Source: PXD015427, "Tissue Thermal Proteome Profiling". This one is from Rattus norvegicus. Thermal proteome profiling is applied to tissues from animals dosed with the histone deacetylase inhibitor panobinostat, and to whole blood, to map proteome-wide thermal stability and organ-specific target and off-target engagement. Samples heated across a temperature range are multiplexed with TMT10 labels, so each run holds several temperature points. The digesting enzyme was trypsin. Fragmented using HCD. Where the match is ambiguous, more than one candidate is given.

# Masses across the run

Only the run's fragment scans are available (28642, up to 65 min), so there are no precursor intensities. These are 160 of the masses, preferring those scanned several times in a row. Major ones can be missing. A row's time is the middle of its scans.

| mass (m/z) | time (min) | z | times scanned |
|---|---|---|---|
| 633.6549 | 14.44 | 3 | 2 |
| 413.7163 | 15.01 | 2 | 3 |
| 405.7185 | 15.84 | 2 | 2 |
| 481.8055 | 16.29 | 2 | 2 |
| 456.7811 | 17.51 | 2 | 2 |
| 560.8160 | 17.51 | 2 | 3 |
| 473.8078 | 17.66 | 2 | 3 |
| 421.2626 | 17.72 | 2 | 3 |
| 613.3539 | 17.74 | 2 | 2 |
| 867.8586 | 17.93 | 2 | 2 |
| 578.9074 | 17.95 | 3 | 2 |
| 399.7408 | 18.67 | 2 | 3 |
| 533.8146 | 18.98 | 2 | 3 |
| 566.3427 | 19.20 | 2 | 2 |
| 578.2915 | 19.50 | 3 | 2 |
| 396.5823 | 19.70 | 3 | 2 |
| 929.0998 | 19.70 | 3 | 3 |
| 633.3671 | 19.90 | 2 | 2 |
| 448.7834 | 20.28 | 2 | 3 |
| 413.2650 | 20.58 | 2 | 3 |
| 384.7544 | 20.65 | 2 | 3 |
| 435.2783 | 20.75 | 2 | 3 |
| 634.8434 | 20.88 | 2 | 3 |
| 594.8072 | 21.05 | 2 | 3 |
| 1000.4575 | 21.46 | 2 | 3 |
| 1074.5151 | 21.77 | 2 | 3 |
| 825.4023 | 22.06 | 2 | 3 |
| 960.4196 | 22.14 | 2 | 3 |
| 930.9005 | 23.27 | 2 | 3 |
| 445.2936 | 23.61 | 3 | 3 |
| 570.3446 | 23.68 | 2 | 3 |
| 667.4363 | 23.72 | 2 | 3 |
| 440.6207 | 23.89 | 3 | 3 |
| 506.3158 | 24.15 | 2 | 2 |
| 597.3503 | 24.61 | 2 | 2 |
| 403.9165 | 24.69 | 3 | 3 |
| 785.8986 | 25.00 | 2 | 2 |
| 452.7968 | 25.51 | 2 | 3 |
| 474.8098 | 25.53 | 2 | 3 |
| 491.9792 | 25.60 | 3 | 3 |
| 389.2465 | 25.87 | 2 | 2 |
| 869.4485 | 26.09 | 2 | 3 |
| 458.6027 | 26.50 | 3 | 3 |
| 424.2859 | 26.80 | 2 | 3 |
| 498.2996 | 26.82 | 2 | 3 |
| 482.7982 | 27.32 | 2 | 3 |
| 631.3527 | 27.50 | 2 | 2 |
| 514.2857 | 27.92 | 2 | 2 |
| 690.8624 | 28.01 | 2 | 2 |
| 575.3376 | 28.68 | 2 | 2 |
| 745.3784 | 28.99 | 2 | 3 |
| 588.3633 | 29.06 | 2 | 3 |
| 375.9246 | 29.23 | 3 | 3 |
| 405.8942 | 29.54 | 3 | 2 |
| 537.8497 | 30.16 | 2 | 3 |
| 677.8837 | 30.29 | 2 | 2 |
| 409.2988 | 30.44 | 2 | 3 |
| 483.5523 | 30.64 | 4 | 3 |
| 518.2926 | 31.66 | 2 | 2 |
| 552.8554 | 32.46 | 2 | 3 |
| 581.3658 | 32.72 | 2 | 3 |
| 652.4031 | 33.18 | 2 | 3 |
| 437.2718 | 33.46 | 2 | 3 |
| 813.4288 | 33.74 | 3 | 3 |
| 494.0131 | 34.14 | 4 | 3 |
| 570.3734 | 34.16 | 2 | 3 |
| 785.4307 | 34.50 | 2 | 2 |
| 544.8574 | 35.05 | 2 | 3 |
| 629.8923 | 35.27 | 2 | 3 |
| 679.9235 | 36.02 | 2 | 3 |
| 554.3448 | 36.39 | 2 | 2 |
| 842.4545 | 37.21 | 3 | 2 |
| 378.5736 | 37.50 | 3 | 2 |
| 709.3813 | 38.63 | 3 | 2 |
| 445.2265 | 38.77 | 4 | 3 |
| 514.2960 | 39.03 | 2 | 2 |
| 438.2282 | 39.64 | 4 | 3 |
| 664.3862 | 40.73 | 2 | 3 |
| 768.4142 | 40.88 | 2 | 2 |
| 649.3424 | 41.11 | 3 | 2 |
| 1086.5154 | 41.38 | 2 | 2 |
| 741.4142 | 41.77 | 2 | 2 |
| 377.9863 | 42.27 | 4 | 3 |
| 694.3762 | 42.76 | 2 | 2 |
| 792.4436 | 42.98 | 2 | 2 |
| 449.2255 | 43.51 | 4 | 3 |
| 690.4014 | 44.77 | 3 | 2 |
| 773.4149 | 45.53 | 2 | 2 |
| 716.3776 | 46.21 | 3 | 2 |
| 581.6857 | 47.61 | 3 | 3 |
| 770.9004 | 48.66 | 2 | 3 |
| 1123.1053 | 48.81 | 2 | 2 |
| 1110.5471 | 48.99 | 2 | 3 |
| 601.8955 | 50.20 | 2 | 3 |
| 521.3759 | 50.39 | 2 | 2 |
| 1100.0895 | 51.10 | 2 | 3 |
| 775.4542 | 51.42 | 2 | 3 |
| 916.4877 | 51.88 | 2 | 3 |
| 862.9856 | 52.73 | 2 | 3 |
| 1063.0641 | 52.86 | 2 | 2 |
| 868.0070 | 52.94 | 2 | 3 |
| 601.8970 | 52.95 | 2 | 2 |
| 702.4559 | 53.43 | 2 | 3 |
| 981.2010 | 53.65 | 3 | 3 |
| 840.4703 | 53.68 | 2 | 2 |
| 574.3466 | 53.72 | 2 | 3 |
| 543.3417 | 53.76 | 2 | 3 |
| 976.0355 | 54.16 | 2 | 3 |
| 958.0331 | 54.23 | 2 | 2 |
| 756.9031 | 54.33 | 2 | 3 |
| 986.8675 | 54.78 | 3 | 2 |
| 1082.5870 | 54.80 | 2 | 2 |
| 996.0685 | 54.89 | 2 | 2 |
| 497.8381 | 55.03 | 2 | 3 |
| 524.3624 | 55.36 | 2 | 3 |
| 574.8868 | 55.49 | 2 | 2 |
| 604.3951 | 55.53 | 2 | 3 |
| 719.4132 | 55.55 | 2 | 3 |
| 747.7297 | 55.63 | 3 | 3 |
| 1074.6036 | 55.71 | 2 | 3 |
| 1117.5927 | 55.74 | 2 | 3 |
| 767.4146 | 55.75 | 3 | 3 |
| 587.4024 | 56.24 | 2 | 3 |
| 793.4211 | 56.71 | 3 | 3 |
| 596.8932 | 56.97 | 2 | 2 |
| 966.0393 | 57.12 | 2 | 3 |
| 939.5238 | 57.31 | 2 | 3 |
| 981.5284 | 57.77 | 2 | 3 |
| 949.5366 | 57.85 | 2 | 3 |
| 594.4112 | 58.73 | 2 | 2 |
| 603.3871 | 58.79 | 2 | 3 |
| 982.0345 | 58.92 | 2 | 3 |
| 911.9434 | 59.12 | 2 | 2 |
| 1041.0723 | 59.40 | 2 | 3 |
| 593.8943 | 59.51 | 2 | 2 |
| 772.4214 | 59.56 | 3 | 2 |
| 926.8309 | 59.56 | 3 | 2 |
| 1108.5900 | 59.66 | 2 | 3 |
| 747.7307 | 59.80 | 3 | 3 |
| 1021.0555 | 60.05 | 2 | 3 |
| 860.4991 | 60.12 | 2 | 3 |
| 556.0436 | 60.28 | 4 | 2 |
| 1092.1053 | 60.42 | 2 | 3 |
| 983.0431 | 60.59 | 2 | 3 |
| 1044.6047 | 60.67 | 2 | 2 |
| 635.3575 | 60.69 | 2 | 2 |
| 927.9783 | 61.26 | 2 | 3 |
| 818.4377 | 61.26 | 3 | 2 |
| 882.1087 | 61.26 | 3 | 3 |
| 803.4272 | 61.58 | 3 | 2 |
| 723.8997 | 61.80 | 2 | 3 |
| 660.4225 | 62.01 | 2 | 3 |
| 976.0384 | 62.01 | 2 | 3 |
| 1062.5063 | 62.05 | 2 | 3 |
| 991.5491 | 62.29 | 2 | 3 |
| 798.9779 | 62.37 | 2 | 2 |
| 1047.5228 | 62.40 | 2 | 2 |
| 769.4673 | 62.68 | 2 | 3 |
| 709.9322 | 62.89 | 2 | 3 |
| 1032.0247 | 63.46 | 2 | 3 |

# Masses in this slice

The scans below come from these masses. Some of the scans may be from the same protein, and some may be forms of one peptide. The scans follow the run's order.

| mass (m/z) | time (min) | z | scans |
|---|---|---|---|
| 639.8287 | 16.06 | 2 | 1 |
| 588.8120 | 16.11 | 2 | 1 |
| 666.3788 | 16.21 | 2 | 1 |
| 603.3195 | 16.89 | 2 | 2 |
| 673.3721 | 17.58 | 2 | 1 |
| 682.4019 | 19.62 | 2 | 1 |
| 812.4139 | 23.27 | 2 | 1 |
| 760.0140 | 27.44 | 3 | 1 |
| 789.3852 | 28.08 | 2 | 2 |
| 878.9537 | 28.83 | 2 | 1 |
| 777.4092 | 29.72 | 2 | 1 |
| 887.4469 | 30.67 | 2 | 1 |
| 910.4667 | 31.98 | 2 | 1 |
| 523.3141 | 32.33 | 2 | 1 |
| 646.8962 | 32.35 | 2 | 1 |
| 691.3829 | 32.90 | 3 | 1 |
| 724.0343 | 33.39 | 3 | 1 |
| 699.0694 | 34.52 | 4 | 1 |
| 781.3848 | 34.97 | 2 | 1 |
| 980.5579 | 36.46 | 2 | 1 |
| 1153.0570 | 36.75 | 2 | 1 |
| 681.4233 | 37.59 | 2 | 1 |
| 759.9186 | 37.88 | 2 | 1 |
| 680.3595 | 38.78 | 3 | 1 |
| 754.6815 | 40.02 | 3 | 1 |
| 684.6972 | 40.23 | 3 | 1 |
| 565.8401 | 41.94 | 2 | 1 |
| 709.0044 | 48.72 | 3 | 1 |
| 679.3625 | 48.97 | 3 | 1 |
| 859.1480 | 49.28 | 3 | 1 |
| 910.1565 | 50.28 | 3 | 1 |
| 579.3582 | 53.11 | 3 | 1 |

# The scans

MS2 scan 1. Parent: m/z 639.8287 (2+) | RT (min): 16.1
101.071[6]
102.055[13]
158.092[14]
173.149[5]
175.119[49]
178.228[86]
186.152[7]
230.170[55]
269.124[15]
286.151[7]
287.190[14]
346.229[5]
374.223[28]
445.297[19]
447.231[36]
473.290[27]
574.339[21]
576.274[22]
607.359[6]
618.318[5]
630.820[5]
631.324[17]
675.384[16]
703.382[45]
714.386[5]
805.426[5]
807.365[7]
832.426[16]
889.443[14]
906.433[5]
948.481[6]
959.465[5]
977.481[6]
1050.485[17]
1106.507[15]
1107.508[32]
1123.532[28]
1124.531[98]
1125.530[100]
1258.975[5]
Putative peptide: [TMT6plex]-GSVTEEGSQR
Certainty: very high
Other contenders: -
Protein: EF-hand calcium binding domain 5 (Efcab5, A0ABK0M1Z0)
Peak labels:
101.071 imm. Q
102.055 imm. E
158.092 y1-NH3
175.119 y1
230.170 tag ion
286.151 y2-NH3
287.190 b1
346.229 a2
374.223 b2
445.297 a3
447.231 y4
473.290 b3
574.339 b4
576.274 y5
630.820 parent-H2O 2+
675.384 a5
703.382 b5
832.426 b6
889.443 b7

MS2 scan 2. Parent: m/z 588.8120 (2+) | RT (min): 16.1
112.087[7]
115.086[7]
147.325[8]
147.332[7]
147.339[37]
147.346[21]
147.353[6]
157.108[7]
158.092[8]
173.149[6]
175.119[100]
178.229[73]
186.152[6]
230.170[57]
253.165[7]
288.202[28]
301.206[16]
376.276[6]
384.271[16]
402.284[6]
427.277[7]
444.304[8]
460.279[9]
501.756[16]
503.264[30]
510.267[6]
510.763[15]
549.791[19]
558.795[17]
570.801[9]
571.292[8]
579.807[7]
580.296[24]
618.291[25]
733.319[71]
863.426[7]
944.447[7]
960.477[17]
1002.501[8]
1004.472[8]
Putative peptide: [TMT6plex]-ASDDDLRR
Certainty: high
Other contenders: -
Protein: Isoform 2 of Myotubularin (Mtm1, Q6AXQ4-2) (or a close relative)
Peak labels:
112.087 imm. R-NH3
157.108 y1-H2O
158.092 y1-NH3
175.119 y1
230.170 tag ion
301.206 b1
427.277 y3-NH3
444.304 y3
501.756 b7 2+
503.264 b3
579.807 parent-H2O 2+
580.296 parent-NH3 2+
618.291 b4
733.319 b5
1002.501 b7

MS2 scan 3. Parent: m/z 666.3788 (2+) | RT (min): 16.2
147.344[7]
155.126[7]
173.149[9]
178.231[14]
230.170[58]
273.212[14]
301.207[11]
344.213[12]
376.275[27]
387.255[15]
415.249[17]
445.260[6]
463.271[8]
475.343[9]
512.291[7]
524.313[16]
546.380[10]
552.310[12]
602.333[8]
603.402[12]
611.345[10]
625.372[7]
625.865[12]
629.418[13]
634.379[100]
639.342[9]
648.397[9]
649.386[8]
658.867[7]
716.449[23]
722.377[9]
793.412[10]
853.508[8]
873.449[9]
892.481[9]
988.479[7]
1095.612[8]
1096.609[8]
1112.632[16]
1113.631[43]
Putative peptide: [TMT6plex]-ANHSM[Oxidation]AVK[TMT6plex]
Certainty: very high
Other contenders: -
Protein: Testis expressed 30 (Tex30, A0A8I5ZZM4)
Peak labels:
230.170 tag ion
273.212 a1
301.207 b1
376.275 y1
387.255 a2
415.249 b2
475.343 y2
524.313 a3
546.380 y3
552.310 b3
611.345 a4
629.418 y4-CH4SO
634.379 parent-CH4SO 2+
639.342 b4
716.449 y5-CH4SO
722.377 b5-CH4SO
793.412 b6-CH4SO
853.508 y6-CH4SO
892.481 b7-CH4SO

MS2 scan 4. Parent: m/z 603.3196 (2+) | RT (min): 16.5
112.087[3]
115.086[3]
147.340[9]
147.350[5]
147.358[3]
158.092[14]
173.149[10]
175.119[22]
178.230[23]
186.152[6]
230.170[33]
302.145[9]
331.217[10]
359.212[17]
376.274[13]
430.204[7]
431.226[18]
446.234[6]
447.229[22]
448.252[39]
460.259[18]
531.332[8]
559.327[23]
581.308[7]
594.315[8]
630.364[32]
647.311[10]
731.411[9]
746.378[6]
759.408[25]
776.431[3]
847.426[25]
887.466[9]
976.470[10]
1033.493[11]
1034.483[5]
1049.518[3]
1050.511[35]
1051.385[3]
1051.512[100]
Putative peptide: [TMT6plex]-ETVAEQGSR
Certainty: very high
Other contenders: -
Protein: EF-hand calcium binding domain 5 (Efcab5, A0ABK0M1Z0)
Peak labels:
112.087 imm. R-NH3
158.092 y1-NH3
175.119 y1
230.170 tag ion
302.145 y3-NH3
331.217 a1
359.212 b1
430.204 y4-NH3
447.229 y4
460.259 b2
531.332 a3
559.327 b3
594.315 parent-H2O 2+
630.364 b4
647.311 y6
731.411 a5
746.378 y7
759.408 b5
847.426 y8
887.466 b6

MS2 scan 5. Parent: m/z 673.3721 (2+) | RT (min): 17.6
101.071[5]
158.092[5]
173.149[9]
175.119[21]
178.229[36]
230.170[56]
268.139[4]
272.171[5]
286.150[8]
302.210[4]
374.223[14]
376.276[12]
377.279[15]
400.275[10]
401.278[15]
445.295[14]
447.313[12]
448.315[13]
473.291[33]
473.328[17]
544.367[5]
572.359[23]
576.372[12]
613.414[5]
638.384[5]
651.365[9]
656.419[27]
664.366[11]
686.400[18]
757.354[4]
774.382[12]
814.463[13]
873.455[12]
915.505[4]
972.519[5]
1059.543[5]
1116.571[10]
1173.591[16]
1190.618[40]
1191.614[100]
Putative peptide: [TMT6plex]-GSVVNQTQQR
Certainty: very high
Other contenders: -
Protein: EF-hand calcium binding domain 5 (Efcab5, A0ABK0M1Z0)
Peak labels:
101.071 imm. Q
158.092 y1-NH3
175.119 y1
230.170 tag ion
286.150 y2-NH3
374.223 b2
445.295 a3
473.291 b3
544.367 a4
572.359 b4
664.366 parent-H2O 2+
686.400 b5
757.354 y6-NH3
774.382 y6
814.463 b6
873.455 y7
915.505 b7
972.519 y8
1059.543 y9

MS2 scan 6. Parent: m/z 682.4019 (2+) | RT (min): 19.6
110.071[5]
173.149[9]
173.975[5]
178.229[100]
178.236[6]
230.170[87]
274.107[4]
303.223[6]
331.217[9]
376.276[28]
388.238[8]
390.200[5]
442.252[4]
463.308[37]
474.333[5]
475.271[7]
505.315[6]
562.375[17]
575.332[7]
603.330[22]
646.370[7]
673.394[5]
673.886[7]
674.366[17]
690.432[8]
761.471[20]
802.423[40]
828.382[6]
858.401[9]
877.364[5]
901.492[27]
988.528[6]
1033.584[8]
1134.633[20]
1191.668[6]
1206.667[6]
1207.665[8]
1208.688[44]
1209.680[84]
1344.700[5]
Putative peptide: [TMT6plex]-TGSQAQVSK[TMT6plex]
Certainty: very high
Other contenders: -
Protein: Pseudouridylate synthase TRUB1 (Trub1, Q5M934)
Peak labels:
230.170 tag ion
303.223 a1
331.217 b1
376.276 y1
388.238 b2
463.308 y2
475.271 b3
562.375 y3
575.332 a4
603.330 b4
646.370 a5
673.394 parent-H2O 2+
673.886 parent-NH3 2+
674.366 b5
690.432 y4
761.471 y5
802.423 b6
901.492 b7
988.528 b8
1033.584 y8

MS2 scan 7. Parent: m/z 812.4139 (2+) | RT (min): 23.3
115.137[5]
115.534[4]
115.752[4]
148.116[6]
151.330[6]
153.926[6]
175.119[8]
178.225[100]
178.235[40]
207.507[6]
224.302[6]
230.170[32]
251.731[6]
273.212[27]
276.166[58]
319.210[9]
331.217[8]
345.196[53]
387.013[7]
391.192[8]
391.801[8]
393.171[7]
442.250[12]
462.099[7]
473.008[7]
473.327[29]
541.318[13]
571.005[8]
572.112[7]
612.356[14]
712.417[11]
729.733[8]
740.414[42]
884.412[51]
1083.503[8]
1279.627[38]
Putative peptide: [TMT6plex]-DPVAQPPPSDDTR
Certainty: very high
Other contenders: -
Protein: U4/U6.U5 tri-snRNP-associated protein 1 (Sart1, Q5XIW8)
Peak labels:
175.119 y1
230.170 tag ion
276.166 y2
345.196 b1
391.192 y3
442.250 b2
541.318 b3
612.356 b4
712.417 a5
740.414 b5
884.412 y8
1083.503 y10
1279.627 y12

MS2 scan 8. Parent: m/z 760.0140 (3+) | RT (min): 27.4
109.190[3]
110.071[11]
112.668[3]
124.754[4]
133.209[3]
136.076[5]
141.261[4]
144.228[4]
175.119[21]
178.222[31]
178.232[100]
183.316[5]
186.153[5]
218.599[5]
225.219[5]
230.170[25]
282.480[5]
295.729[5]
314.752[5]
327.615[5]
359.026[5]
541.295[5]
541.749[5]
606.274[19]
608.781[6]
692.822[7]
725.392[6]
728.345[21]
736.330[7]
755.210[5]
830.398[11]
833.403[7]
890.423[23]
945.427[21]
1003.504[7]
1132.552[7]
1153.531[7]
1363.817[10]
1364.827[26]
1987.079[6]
Putative peptide: [TMT6plex]-TC[Carbamidomethyl]DVQGLEHDM[Oxidation]EEVNTR
Certainty: high
Other contenders: -
Protein: Microtubule-actin cross-linking factor 1 (Macf1, D3ZHV2)
Peak labels:
110.071 imm. H
175.119 y1
230.170 tag ion
606.274 b3
692.822 b10 2+
830.398 y7-CH4SO
833.403 b5
890.423 b6
945.427 y8-CH4SO
1003.504 b7
1132.552 b8

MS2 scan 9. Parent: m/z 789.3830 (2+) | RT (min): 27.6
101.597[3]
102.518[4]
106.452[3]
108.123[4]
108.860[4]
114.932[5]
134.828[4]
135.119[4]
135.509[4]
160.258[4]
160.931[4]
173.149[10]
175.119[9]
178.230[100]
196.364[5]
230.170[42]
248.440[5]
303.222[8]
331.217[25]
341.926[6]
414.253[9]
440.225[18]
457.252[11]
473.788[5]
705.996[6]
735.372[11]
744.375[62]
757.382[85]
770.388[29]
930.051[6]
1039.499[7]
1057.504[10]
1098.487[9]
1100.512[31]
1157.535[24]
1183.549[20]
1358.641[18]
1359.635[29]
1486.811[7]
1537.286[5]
Putative peptide: [TMT6plex]-TM[Oxidation]PGSDWTPNAR
Certainty: high
Other contenders: -
Protein: Methionine--tRNA ligase, cytoplasmic (Mars1, D3Z941)
Peak labels:
175.119 y1
230.170 tag ion
303.222 a1
331.217 b1
414.253 b2-CH4SO
440.225 y4-NH3
457.252 y4
744.375 y6
757.382 parent-CH4SO 2+
770.388 b6-CH4SO
1100.512 y10
1183.549 y11-CH4SO

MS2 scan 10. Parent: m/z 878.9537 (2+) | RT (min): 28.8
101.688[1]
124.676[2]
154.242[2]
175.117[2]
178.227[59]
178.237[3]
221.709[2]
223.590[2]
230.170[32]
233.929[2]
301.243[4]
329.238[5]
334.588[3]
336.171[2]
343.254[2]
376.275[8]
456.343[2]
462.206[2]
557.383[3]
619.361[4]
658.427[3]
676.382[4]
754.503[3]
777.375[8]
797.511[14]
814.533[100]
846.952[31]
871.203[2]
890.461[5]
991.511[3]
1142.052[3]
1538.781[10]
Putative peptide: [TMT6plex]-VNSSC[Carbamidomethyl]LTM[Oxidation]ENK[TMT6plex]
Certainty: high
Other contenders: -
Protein: Microtubule-actin cross-linking factor 1 (Macf1, D3ZHV2)
Peak labels:
230.170 tag ion
301.243 a1
329.238 b1
376.275 y1
619.361 y3
777.375 b5
846.952 parent-CH4SO 2+
890.461 b6
991.511 b7

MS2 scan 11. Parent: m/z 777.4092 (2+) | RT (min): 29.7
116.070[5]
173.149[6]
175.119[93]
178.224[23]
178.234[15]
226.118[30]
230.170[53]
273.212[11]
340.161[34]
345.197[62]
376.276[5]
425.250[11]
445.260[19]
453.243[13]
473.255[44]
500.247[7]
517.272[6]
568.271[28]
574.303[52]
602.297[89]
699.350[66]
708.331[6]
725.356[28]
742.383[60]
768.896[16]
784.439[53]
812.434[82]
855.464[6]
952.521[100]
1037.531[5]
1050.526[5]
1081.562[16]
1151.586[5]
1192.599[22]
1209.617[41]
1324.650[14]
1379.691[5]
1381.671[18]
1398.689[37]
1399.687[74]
Putative peptide: [TMT6plex]-DQEPIPQNIDR
Certainty: very high
Other contenders: -
Protein: Microtubule-actin cross-linking factor 1 (Macf1, D3ZHV2)
Peak labels:
175.119 y1
226.118 int PQ
230.170 tag ion
340.161 int PQN
345.197 b1
445.260 a2
453.243 int IPQN
473.255 b2
500.247 y4-NH3
517.272 y4
568.271 int PQNID
574.303 a3
602.297 b3
699.350 b4
725.356 y6-NH3
742.383 y6
768.896 parent-NH3 2+
784.439 a5
812.434 b5
855.464 y7
952.521 y8
1081.562 y9
1151.586 b8
1192.599 y10-NH3
1209.617 y10
1379.691 b10

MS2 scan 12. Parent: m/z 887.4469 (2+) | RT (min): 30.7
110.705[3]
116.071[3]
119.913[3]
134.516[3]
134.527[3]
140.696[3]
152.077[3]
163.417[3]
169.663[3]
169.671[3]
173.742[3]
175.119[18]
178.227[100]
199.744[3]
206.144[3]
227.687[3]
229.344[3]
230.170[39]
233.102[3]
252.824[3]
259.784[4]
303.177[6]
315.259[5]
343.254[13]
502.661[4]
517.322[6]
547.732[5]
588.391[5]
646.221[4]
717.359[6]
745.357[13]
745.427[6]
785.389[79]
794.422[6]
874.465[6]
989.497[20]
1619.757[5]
Putative peptide: [TMT6plex]-LSSVEEDPGVNQDR
Certainty: high
Other contenders: -
Protein: 3-hydroxy-3-methylglutaryl-coenzyme A reductase (Hmgcr, P51639)
Peak labels:
175.119 y1
230.170 tag ion
315.259 a1
343.254 b1
517.322 b3
745.427 b5
785.389 y7
874.465 b6
989.497 b7

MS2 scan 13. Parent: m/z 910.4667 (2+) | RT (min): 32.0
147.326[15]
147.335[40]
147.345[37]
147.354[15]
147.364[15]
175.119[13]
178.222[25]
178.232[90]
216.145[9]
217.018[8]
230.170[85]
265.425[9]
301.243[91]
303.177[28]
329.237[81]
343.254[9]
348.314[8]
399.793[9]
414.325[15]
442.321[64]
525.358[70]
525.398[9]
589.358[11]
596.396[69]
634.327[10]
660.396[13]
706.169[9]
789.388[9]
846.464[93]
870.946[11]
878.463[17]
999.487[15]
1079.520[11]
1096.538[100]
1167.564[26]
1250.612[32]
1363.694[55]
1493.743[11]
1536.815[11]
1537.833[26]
Putative peptide: [TMT6plex]-VLM[Oxidation]APPSM[Oxidation]VSNEQR
Certainty: high
Other contenders: -
Protein: Exportin-4 (Xpo4, A6KHC6)
Peak labels:
175.119 y1
230.170 tag ion
301.243 a1
303.177 y2
329.237 b1
414.325 a2
442.321 b2
525.358 b3-CH4SO
589.358 b3
596.396 b4-CH4SO
660.396 b4
878.463 parent-CH4SO 2+
999.487 y9-CH4SO
1096.538 y10-CH4SO

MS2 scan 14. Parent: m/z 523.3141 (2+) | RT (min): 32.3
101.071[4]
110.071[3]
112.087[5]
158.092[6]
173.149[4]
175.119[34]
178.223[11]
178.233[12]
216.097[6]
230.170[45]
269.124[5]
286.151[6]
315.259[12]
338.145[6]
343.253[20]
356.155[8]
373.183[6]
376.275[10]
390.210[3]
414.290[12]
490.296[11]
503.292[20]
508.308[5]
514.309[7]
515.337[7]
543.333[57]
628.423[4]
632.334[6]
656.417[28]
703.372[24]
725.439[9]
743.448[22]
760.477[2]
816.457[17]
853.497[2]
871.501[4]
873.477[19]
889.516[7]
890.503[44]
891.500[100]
Putative peptide: [TMT6plex]-LAELSQR
Certainty: very high
Other contenders: -
Protein: Microtubule-actin cross-linking factor 1 (Macf1, D3ZHV2)
Peak labels:
101.071 imm. Q
112.087 imm. R-NH3
158.092 y1-NH3
175.119 y1
216.097 int SQ
230.170 tag ion
286.151 y2-NH3
315.259 a1
343.253 b1
373.183 y3-NH3
390.210 y3
414.290 b2
503.292 y4
514.309 parent-H2O 2+
515.337 a3
543.333 b3
628.423 a4
632.334 y5
656.417 b4
703.372 y6
725.439 b5-H2O
743.448 b5
853.497 b6-H2O
871.501 b6

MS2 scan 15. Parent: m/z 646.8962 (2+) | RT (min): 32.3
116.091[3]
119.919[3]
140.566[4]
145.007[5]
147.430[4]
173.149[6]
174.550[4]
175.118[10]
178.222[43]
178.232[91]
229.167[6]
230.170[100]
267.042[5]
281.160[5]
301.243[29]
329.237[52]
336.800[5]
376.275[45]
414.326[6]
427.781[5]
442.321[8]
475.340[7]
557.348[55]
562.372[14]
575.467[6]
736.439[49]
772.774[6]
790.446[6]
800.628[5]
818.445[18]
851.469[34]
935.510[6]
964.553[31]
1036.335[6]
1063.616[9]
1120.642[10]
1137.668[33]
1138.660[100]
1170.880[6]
Putative peptide: [TMT6plex]-VIDSSSVK[TMT6plex]
Certainty: very high
Other contenders: -
Protein: Wee1-like protein kinase (Wee1, Q63802)
Peak labels:
230.170 tag ion
301.243 a1
329.237 b1
376.275 y1
414.326 a2
442.321 b2
475.340 y2
557.348 b3
562.372 y3
736.439 y5
790.446 a6
818.445 b6
851.469 y6
964.553 y7

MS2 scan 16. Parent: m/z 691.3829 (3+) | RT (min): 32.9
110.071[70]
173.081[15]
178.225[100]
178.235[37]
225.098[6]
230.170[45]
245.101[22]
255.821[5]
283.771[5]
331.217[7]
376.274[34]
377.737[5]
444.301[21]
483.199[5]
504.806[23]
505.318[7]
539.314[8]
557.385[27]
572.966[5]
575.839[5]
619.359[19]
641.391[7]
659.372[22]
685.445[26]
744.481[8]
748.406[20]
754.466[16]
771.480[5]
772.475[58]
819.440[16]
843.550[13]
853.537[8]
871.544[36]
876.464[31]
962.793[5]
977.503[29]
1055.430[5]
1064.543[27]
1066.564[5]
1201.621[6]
Putative peptide: [TMT6plex]-TLLQSVHSTGAENEK[TMT6plex]
Certainty: very high
Other contenders: -
Protein: Ral GTPase-activating protein subunit alpha-1 (Ralgapa1, O55007)
Peak labels:
110.071 imm. H
225.098 int HS
230.170 tag ion
331.217 b1
376.274 y1
444.301 b2
504.806 b7 2+
505.318 y2
539.314 b8-H2O 2+
557.385 b3
619.359 y3
685.445 b4
744.481 a5
748.406 y4
754.466 b5-H2O
772.475 b5
819.440 y5
843.550 a6
853.537 b6-H2O
871.544 b6
876.464 y6
977.503 y7
1064.543 y8

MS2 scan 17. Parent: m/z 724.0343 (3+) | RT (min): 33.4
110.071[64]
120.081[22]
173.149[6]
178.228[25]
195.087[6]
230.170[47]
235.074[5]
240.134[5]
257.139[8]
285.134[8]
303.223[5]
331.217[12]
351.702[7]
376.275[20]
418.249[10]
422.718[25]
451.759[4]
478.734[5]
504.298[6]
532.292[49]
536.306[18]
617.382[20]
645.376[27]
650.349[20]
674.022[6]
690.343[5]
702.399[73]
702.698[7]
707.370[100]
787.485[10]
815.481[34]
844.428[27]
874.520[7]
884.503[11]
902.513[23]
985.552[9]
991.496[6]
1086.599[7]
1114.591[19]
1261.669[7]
Putative peptide: [TMT6plex]-TSNIGLSM[Oxidation]EFHGNC[Carbamidomethyl]K[TMT6plex] as its M+1 isotope
Certainty: very high
Other contenders: -
Protein: Exportin-4 (Xpo4, A6KHC6)
Peak labels:
110.071 imm. H
120.081 imm. F
195.087 int HG
230.170 tag ion
235.074 int SM[Oxidation]
257.139 int FH-CO
285.134 int FH
303.223 a1
331.217 b1
376.275 y1
418.249 b2
422.718 y5 2+
504.298 a3
532.292 b3
536.306 y2
617.382 a4
645.376 b4
650.349 y3
690.343 y4-NH3
702.399 b5
707.370 y4
787.485 a6
815.481 b6
844.428 y5
874.520 a7
884.503 b7-H2O
902.513 b7
985.552 b8-CH4SO
991.496 y6
1114.591 b9-CH4SO

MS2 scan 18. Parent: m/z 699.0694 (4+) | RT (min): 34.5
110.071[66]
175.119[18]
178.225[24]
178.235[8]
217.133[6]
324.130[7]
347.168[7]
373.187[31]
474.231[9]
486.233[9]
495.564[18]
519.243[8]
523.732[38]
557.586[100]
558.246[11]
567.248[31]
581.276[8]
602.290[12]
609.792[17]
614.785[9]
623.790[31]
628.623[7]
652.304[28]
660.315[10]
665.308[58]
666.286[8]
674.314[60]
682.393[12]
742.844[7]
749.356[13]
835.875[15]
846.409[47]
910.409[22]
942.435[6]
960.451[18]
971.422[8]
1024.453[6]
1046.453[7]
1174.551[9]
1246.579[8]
Putative peptide: [TMT6plex]-ERDDGEDSLTHADVNPFQTM[Oxidation]DR
Certainty: very high
Other contenders: -
Protein: Myeloid leukemia factor 1 (Predicted), isoform CRA_b (Mlf1, A6J5L3)
Peak labels:
110.071 imm. H
175.119 y1
324.130 int HAD
373.187 b4 2+
474.231 y4-CH4SO
495.564 b11 3+
519.243 b12 3+
523.732 b7 2+
557.586 b13 3+
558.246 b8-H2O 2+
567.248 b8 2+
602.290 y5-CH4SO
614.785 b9-H2O 2+
623.790 b9 2+
628.623 b15 3+
665.308 b10-H2O 2+
666.286 y5
674.314 b10 2+
742.844 b11 2+
749.356 y6-CH4SO
835.875 b13 2+
846.409 y7-CH4SO
910.409 y7
942.435 b15 2+
960.451 y8-CH4SO
1024.453 y8
1046.453 b7
1174.551 y10-CH4SO
1246.579 b9

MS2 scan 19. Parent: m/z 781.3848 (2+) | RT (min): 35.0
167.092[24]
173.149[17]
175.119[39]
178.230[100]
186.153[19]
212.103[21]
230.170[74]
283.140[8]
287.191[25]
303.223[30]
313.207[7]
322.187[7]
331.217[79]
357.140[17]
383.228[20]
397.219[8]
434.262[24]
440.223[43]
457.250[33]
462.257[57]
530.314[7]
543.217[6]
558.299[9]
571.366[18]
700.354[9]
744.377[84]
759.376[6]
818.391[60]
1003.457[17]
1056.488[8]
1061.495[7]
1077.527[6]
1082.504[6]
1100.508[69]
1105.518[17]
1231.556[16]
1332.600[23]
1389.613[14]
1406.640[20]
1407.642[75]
Relative to scan 9, the neutral mass is about 16.00 Da lighter. The peaks in common include that scan's b1, y1, y4, y6 and y10.
Putative peptide: [TMT6plex]-TMPGSDWTPNAR
Certainty: very high
Other contenders: -
Protein: Methionine--tRNA ligase, cytoplasmic (Mars1, D3Z941)
Peak labels:
175.119 y1
212.103 int PN
230.170 tag ion
283.140 int PNA
303.223 a1
331.217 b1
357.140 int PGSD
434.262 a2
440.223 y4-NH3
457.250 y4
462.257 b2
543.217 int PGSDW
558.299 y5
744.377 y6
818.391 b6
1003.457 y9
1077.527 a8
1082.504 y10-H2O
1100.508 y10
1105.518 b8
1231.556 y11

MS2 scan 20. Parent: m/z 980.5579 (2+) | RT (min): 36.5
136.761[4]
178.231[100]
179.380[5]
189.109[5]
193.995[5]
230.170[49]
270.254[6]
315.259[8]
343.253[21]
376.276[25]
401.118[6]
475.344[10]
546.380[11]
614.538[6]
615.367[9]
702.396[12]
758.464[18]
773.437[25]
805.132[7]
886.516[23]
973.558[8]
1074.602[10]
Putative peptide: [TMT6plex]-LSGQSAISTQPDAVK[TMT6plex]
Certainty: very high
Other contenders: -
Protein: Microtubule-actin cross-linking factor 1 (Macf1, D3ZHV2)
Peak labels:
230.170 tag ion
315.259 a1
343.253 b1
376.276 y1
475.344 y2
546.380 y3
615.367 b4
702.396 b5
758.464 y5
773.437 b6
886.516 b7
973.558 b8
1074.602 b9

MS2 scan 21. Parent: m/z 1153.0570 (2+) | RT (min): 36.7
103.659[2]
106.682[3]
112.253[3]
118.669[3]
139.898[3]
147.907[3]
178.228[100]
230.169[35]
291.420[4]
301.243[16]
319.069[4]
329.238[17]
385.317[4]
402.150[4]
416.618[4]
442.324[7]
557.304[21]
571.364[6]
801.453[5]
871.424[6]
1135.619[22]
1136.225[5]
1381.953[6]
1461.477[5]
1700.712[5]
Putative peptide: [TMT6plex]-VLETENNFEEGQEPSPTR
Certainty: high
Other contenders: -
Protein: Microtubule-actin cross-linking factor 1 (Macf1, D3ZHV2)
Peak labels:
230.169 tag ion
301.243 a1
329.238 b1
442.324 b2
557.304 y5
571.364 b3
801.453 b5
871.424 y8

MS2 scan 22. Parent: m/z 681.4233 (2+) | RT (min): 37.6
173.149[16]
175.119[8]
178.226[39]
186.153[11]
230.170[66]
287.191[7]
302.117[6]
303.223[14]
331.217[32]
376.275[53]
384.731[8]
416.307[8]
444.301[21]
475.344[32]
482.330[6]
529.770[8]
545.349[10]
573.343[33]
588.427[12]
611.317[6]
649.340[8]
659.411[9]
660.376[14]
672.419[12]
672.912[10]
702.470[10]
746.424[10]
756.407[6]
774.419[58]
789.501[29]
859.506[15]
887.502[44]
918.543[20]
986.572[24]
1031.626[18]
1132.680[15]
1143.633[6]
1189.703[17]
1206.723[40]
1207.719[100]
Putative peptide: [TMT6plex]-TLESNIVK[TMT6plex]
Certainty: very high
Other contenders: -
Protein: EF-hand calcium binding domain 5 (Efcab5, A0ABK0M1Z0)
Peak labels:
230.170 tag ion
303.223 a1
331.217 b1
376.275 y1
416.307 a2
444.301 b2
475.344 y2
545.349 a3
573.343 b3
588.427 y3
660.376 b4
672.419 parent-H2O 2+
672.912 parent-NH3 2+
702.470 y4
746.424 a5
756.407 b5-H2O
774.419 b5
789.501 y5
859.506 a6
887.502 b6
918.543 y6
986.572 b7
1031.626 y7

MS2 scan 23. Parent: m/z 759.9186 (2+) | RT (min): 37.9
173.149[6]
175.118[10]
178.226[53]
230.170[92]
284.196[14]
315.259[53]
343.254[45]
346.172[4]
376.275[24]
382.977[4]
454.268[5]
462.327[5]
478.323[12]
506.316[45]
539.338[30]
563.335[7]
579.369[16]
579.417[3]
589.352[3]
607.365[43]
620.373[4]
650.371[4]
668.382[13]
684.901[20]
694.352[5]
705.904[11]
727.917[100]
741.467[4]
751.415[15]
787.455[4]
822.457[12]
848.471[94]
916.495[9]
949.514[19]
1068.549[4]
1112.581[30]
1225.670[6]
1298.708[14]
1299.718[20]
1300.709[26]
Putative peptide: [TMT6plex]-IYTPM[Oxidation]EYK[TMT6plex]
Certainty: high
Other contenders: -
Protein: Isocitrate dehydrogenase [NAD] subunit beta, mitochondrial (Idh3B, Q68FX0)
Peak labels:
230.170 tag ion
315.259 a1
343.254 b1
376.275 y1
478.323 a2
506.316 b2
539.338 y2
579.369 a3
589.352 b3-H2O
607.365 b3
650.371 y3-H2O
668.382 y3
727.917 parent-CH4SO 2+
751.415 y4-CH4SO
787.455 b5-CH4SO
848.471 y5-CH4SO
916.495 b6-CH4SO
949.514 y6-CH4SO
1112.581 y7-CH4SO

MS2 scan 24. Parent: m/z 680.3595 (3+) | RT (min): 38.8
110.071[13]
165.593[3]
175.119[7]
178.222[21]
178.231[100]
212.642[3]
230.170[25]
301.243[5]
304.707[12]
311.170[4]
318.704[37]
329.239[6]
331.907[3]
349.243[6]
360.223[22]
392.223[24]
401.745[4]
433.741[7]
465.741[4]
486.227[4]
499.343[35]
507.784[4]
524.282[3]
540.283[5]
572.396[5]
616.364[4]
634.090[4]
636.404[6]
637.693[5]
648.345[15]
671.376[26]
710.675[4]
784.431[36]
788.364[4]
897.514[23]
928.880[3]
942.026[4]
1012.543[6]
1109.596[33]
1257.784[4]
Putative peptide: [TMT6plex]-VVAHM[Oxidation]M[Oxidation]PDLPNVGLER
Certainty: very high
Other contenders: -
Protein: Elongator complex protein 3 (Elp3, D4ACM1)
Peak labels:
110.071 imm. H
175.119 y1
230.170 tag ion
301.243 a1
311.170 int PNV
318.704 b4 2+
329.239 b1
392.223 b5 2+
465.741 b6 2+
499.343 b3
636.404 b4
784.431 y7
897.514 y8
1012.543 y9
1109.596 y10

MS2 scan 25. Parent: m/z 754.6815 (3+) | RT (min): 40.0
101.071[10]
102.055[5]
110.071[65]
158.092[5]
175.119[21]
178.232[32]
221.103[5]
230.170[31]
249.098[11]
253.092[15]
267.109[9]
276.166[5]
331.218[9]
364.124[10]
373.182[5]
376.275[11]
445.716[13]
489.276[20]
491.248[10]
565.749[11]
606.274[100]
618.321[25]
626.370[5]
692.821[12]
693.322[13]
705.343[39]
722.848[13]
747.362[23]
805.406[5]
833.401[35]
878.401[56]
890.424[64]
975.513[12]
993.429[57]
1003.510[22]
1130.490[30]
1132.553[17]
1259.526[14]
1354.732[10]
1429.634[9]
Relative to scan 8, the neutral mass is about 16.00 Da lighter. Shared peaks include scan 8's b3, b5, b6, b7, b8, b10 2+ and y1.
Putative peptide: [TMT6plex]-TC[Carbamidomethyl]DVQGLEHDMEEVNTR
Certainty: very high
Other contenders: -
Protein: Microtubule-actin cross-linking factor 1 (Macf1, D3ZHV2)
Peak labels:
101.071 imm. Q
102.055 imm. E
110.071 imm. H
158.092 y1-NH3
175.119 y1
230.170 tag ion
249.098 int EH-H2O
253.092 int HD
267.109 int EH
276.166 y2
331.218 b1
373.182 y3-NH3
489.276 y4
491.248 b2
565.749 y9 2+
606.274 b3
618.321 y5
692.821 b10 2+
693.322 b10 2+ 13C
705.343 b4
747.362 y6
805.406 a5
833.401 b5
878.401 y7
890.424 b6
975.513 a7
993.429 y8
1003.510 b7
1130.490 y9
1132.553 b8
1259.526 y10
1429.634 y12

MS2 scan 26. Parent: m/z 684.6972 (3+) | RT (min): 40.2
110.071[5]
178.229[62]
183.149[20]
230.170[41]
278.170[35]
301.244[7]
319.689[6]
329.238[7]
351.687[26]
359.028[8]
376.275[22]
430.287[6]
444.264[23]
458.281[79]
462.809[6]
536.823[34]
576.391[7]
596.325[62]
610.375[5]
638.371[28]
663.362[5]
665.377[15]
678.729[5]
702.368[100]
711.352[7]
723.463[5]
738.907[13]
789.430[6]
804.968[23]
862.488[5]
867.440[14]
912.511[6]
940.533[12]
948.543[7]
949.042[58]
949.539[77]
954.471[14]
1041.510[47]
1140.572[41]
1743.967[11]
Putative peptide: [TMT6plex]-DIPM[Oxidation]PLVSSGVDHGNLR
Certainty: very high
Other contenders: -
Protein: Elongator complex protein 3 (Elp3, D4ACM1)
Peak labels:
110.071 imm. H
230.170 tag ion
430.287 a2
458.281 b2
596.325 y5
638.371 b4-CH4SO
663.362 parent-CH4SO 3+
702.368 b4
711.352 y6
867.440 y8
912.511 b6
954.471 y9
1041.510 y10
1140.572 y11

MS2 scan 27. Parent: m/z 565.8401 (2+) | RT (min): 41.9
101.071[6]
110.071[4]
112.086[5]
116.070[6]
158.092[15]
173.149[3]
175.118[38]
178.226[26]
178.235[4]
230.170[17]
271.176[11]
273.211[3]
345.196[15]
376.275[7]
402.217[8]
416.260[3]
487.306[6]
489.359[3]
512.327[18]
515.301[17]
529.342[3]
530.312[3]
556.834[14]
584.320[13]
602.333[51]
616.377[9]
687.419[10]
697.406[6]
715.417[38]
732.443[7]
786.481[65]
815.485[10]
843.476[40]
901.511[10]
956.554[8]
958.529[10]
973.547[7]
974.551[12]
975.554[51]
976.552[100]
Putative peptide: [TMT6plex]-DGLSLQLR
Certainty: very high
Other contenders: -
Protein: Ral GTPase-activating protein subunit alpha-1 (Ralgapa1, O55007)
Peak labels:
101.071 imm. Q
112.086 imm. R-NH3
158.092 y1-NH3
175.118 y1
230.170 tag ion
271.176 y2-NH3
345.196 b1
402.217 b2
416.260 y3
487.306 a3
515.301 b3
529.342 y4
556.834 parent-H2O 2+
584.320 b4-H2O
602.333 b4
616.377 y5
687.419 a5
697.406 b5-H2O
715.417 b5
786.481 y7
815.485 a6
843.476 b6
956.554 b7

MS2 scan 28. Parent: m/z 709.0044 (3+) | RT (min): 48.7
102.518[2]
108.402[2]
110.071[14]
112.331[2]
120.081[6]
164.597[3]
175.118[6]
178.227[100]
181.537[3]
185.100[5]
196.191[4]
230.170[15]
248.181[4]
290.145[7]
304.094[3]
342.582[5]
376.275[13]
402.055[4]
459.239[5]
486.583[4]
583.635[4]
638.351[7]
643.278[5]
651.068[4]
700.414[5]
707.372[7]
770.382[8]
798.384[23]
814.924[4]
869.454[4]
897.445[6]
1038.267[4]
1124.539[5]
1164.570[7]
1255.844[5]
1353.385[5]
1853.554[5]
Putative peptide: [TMT6plex]-FFGGC[Carbamidomethyl]VPEM[Oxidation]VLTHDDR
Certainty: high
Other contenders: -
Protein: Methionine--tRNA ligase, cytoplasmic (Mars1, D3Z941)
Peak labels:
110.071 imm. H
120.081 imm. F
175.118 y1
230.170 tag ion
290.145 y2
638.351 b4
643.278 y5
770.382 a5
798.384 b5
869.454 a6
897.445 b6

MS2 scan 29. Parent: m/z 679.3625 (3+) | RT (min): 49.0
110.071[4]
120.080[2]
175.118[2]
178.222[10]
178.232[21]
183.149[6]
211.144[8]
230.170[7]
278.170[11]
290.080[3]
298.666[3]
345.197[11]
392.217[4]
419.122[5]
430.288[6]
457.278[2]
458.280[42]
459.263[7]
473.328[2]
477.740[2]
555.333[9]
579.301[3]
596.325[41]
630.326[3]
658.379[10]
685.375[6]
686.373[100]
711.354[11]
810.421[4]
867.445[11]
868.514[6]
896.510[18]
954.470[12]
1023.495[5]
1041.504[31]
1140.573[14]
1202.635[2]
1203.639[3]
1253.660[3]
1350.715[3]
Against scan 26, the neutral mass is about 16.00 Da lighter. Shared peaks include scan 26's b2, y5, y6, y8, y9, y10 and y11. Moved by the same mass: that scan's b4 to 686.373, b6 to 896.510.
Putative peptide: [TMT6plex]-DIPMPLVSSGVDHGNLR
Certainty: very high
Other contenders: -
Protein: Elongator complex protein 3 (Elp3, D4ACM1)
Peak labels:
110.071 imm. H
175.118 y1
183.149 int IP-CO
211.144 int IP
230.170 tag ion
298.666 y5 2+
345.197 b1
430.288 a2
458.280 b2
459.263 y4
477.740 y9 2+
555.333 b3
579.301 y5-NH3
596.325 y5
658.379 a4
686.373 b4
711.354 y6
810.421 y7
867.445 y8
868.514 a6
896.510 b6
954.470 y9
1023.495 y10-H2O
1041.504 y10
1140.573 y11
1253.660 y12
1350.715 y13

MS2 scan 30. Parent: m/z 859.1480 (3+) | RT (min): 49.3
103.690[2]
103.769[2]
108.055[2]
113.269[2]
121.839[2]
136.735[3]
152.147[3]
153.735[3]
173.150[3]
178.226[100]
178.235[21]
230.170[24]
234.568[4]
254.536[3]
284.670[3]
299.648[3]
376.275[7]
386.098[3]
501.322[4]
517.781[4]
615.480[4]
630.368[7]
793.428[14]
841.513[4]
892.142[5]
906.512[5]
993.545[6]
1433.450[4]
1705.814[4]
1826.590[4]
Putative peptide: [TMT6plex]-LASEYLSPEEM[Oxidation]VTFK[TMT6plex]K[TMT6plex]
Certainty: high
Other contenders: -
Protein: U4/U6.U5 tri-snRNP-associated protein 1 (Sart1, Q5XIW8)
Peak labels:
230.170 tag ion
376.275 y1
501.322 b3
630.368 b4
793.428 b5
906.512 b6
993.545 b7

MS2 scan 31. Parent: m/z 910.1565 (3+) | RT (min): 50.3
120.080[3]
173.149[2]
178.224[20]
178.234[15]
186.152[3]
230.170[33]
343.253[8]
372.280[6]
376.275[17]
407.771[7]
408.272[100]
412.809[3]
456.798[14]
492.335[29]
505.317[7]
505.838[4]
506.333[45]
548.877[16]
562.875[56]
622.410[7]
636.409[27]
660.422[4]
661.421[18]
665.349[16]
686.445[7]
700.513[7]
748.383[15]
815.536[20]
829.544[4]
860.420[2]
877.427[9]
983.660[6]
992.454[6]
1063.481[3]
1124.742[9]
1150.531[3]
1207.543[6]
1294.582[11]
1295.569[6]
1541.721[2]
Putative peptide: [TMT6plex]-IK[TMT6plex]DPVLFVSGSADEM[Oxidation]C[Carbamidomethyl]EK[TMT6plex]
Certainty: very high
Other contenders: -
Protein: Testis expressed 30 (Tex30, A0A8I5ZZM4)
Peak labels:
120.080 imm. F
230.170 tag ion
343.253 b1
376.275 y1
408.272 b3 2+
456.798 b4 2+
505.317 y2
506.333 b5 2+
562.875 b6 2+
636.409 b7 2+
665.349 y3
700.513 b2
748.383 y4-CH4SO
815.536 b3
877.427 y5-CH4SO
992.454 y6-CH4SO
1124.742 b6
1207.543 y9-CH4SO
1294.582 y10-CH4SO

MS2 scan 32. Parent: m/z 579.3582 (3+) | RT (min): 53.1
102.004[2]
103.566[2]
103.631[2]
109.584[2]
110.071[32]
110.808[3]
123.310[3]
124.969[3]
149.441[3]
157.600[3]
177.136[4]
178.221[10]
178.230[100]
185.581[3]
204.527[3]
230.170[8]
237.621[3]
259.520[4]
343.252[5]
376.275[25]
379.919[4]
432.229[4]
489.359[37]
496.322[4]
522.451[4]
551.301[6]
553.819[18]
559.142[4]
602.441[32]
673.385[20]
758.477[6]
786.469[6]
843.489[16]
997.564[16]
Putative peptide: [TMT6plex]-LGWSIGPGHLIK[TMT6plex]
Certainty: very high
Other contenders: -
Protein: Kynurenine--oxoglutarate transaminase 3 (Kyat3, Q58FK9)
Peak labels:
110.071 imm. H
230.170 tag ion
343.252 b1
376.275 y1
489.359 y2
602.441 y3
673.385 b4
758.477 a5
786.469 b5
843.489 b6
997.564 b8

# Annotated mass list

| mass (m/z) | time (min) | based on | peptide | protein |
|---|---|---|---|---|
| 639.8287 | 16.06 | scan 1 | [TMT6plex]-GSVTEEGSQR | Efcab5 |
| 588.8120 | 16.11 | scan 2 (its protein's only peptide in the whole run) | [TMT6plex]-ASDDDLRR | Mtm1 (or a close relative) (rests on one peptide) |
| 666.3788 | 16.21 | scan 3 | [TMT6plex]-ANHSM[Oxidation]AVK[TMT6plex] | Tex30 |
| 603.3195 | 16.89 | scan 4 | [TMT6plex]-ETVAEQGSR | Efcab5 |
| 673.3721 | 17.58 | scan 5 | [TMT6plex]-GSVVNQTQQR | Efcab5 |
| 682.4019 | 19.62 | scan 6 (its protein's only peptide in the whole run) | [TMT6plex]-TGSQAQVSK[TMT6plex] | Trub1 (rests on one peptide) |
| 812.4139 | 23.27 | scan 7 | [TMT6plex]-DPVAQPPPSDDTR | Sart1 |
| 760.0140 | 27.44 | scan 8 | [TMT6plex]-TC[Carbamidomethyl]DVQGLEHDM[Oxidation]EEVNTR | Macf1 |
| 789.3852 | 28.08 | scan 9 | [TMT6plex]-TM[Oxidation]PGSDWTPNAR | Mars1 |
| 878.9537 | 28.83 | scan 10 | [TMT6plex]-VNSSC[Carbamidomethyl]LTM[Oxidation]ENK[TMT6plex] | Macf1 |
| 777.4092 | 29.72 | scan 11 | [TMT6plex]-DQEPIPQNIDR | Macf1 |
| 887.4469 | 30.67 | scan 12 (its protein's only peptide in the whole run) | [TMT6plex]-LSSVEEDPGVNQDR | Hmgcr (rests on one peptide) |
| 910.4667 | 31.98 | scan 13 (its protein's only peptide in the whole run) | [TMT6plex]-VLM[Oxidation]APPSM[Oxidation]VSNEQR | Xpo4 (rests on one peptide) |
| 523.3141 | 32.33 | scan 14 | [TMT6plex]-LAELSQR | Macf1 |
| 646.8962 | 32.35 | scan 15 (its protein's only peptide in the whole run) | [TMT6plex]-VIDSSSVK[TMT6plex] | Wee1 (rests on one peptide) |
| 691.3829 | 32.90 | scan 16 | [TMT6plex]-TLLQSVHSTGAENEK[TMT6plex] | Ralgapa1 |
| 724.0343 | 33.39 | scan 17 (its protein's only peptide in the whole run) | [TMT6plex]-TSNIGLSM[Oxidation]EFHGNC[Carbamidomethyl]K[TMT6plex] as its M+1 isotope | Xpo4 (rests on one peptide) |
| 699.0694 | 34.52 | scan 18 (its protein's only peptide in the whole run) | [TMT6plex]-ERDDGEDSLTHADVNPFQTM[Oxidation]DR | Mlf1 (rests on one peptide) |
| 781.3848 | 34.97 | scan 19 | [TMT6plex]-TMPGSDWTPNAR | Mars1 |
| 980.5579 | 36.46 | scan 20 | [TMT6plex]-LSGQSAISTQPDAVK[TMT6plex] | Macf1 |
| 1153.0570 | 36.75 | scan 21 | [TMT6plex]-VLETENNFEEGQEPSPTR | Macf1 |
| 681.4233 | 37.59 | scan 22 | [TMT6plex]-TLESNIVK[TMT6plex] | Efcab5 |
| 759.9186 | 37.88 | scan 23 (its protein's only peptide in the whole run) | [TMT6plex]-IYTPM[Oxidation]EYK[TMT6plex] | Idh3B (rests on one peptide) |
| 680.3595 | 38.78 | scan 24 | [TMT6plex]-VVAHM[Oxidation]M[Oxidation]PDLPNVGLER | Elp3 |
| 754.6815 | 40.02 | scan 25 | [TMT6plex]-TC[Carbamidomethyl]DVQGLEHDMEEVNTR | Macf1 |
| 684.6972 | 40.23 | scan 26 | [TMT6plex]-DIPM[Oxidation]PLVSSGVDHGNLR | Elp3 |
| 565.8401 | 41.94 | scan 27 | [TMT6plex]-DGLSLQLR | Ralgapa1 |
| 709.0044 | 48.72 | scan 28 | [TMT6plex]-FFGGC[Carbamidomethyl]VPEM[Oxidation]VLTHDDR | Mars1 |
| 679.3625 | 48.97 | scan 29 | [TMT6plex]-DIPMPLVSSGVDHGNLR | Elp3 |
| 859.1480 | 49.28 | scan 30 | [TMT6plex]-LASEYLSPEEM[Oxidation]VTFK[TMT6plex]K[TMT6plex] | Sart1 |
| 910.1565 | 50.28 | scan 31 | [TMT6plex]-IK[TMT6plex]DPVLFVSGSADEM[Oxidation]C[Carbamidomethyl]EK[TMT6plex] | Tex30 |
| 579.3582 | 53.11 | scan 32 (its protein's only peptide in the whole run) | [TMT6plex]-LGWSIGPGHLIK[TMT6plex] | Kyat3 (rests on one peptide) |

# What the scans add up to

- Scans 1, 4, 5 and 22: 4 peptides of EF-hand calcium binding domain 5 (Efcab5, A0ABK0M1Z0). These scans cover residues 619-628, 669-677, 705-714 and 816-823 of its 1630 residues.
- Scans 3 and 31: 2 peptides of Testis expressed 30 (Tex30, A0A8I5ZZM4). These scans cover residues 151-168 and 190-197 of its 227 residues.
- Scans 7 and 30: 2 peptides of U4/U6.U5 tri-snRNP-associated protein 1 (Sart1, Q5XIW8). These scans cover residues 386-401 and 462-474 of its 806 residues.
- Scans 8, 10, 11, 14, 20, 21 and 25: 6 peptides of Microtubule-actin cross-linking factor 1 (Macf1, D3ZHV2). These scans cover residues 1882-1899, 2128-2134, 2644-2658, 3045-3055, 3241-3257 and 4947-4957 of its 5430 residues.
- Scans 9, 19 and 28: 2 peptides of Methionine--tRNA ligase, cytoplasmic (Mars1, D3Z941). These scans cover residues 470-481 and 666-681 of its 979 residues.
- Scans 13 and 17: 2 peptides of Exportin-4 (Xpo4, A6KHC6). These scans cover residues 21-34 and 173-187 of its 1148 residues.
- Scans 16 and 27: 2 peptides of Ral GTPase-activating protein subunit alpha-1 (Ralgapa1, O55007). These scans cover residues 1405-1419 and 1654-1661 of its 2035 residues.
- Scans 24, 26 and 29: 2 peptides of Elongator complex protein 3 (Elp3, D4ACM1). These scans cover residues 288-303 and 375-391 of its 554 residues.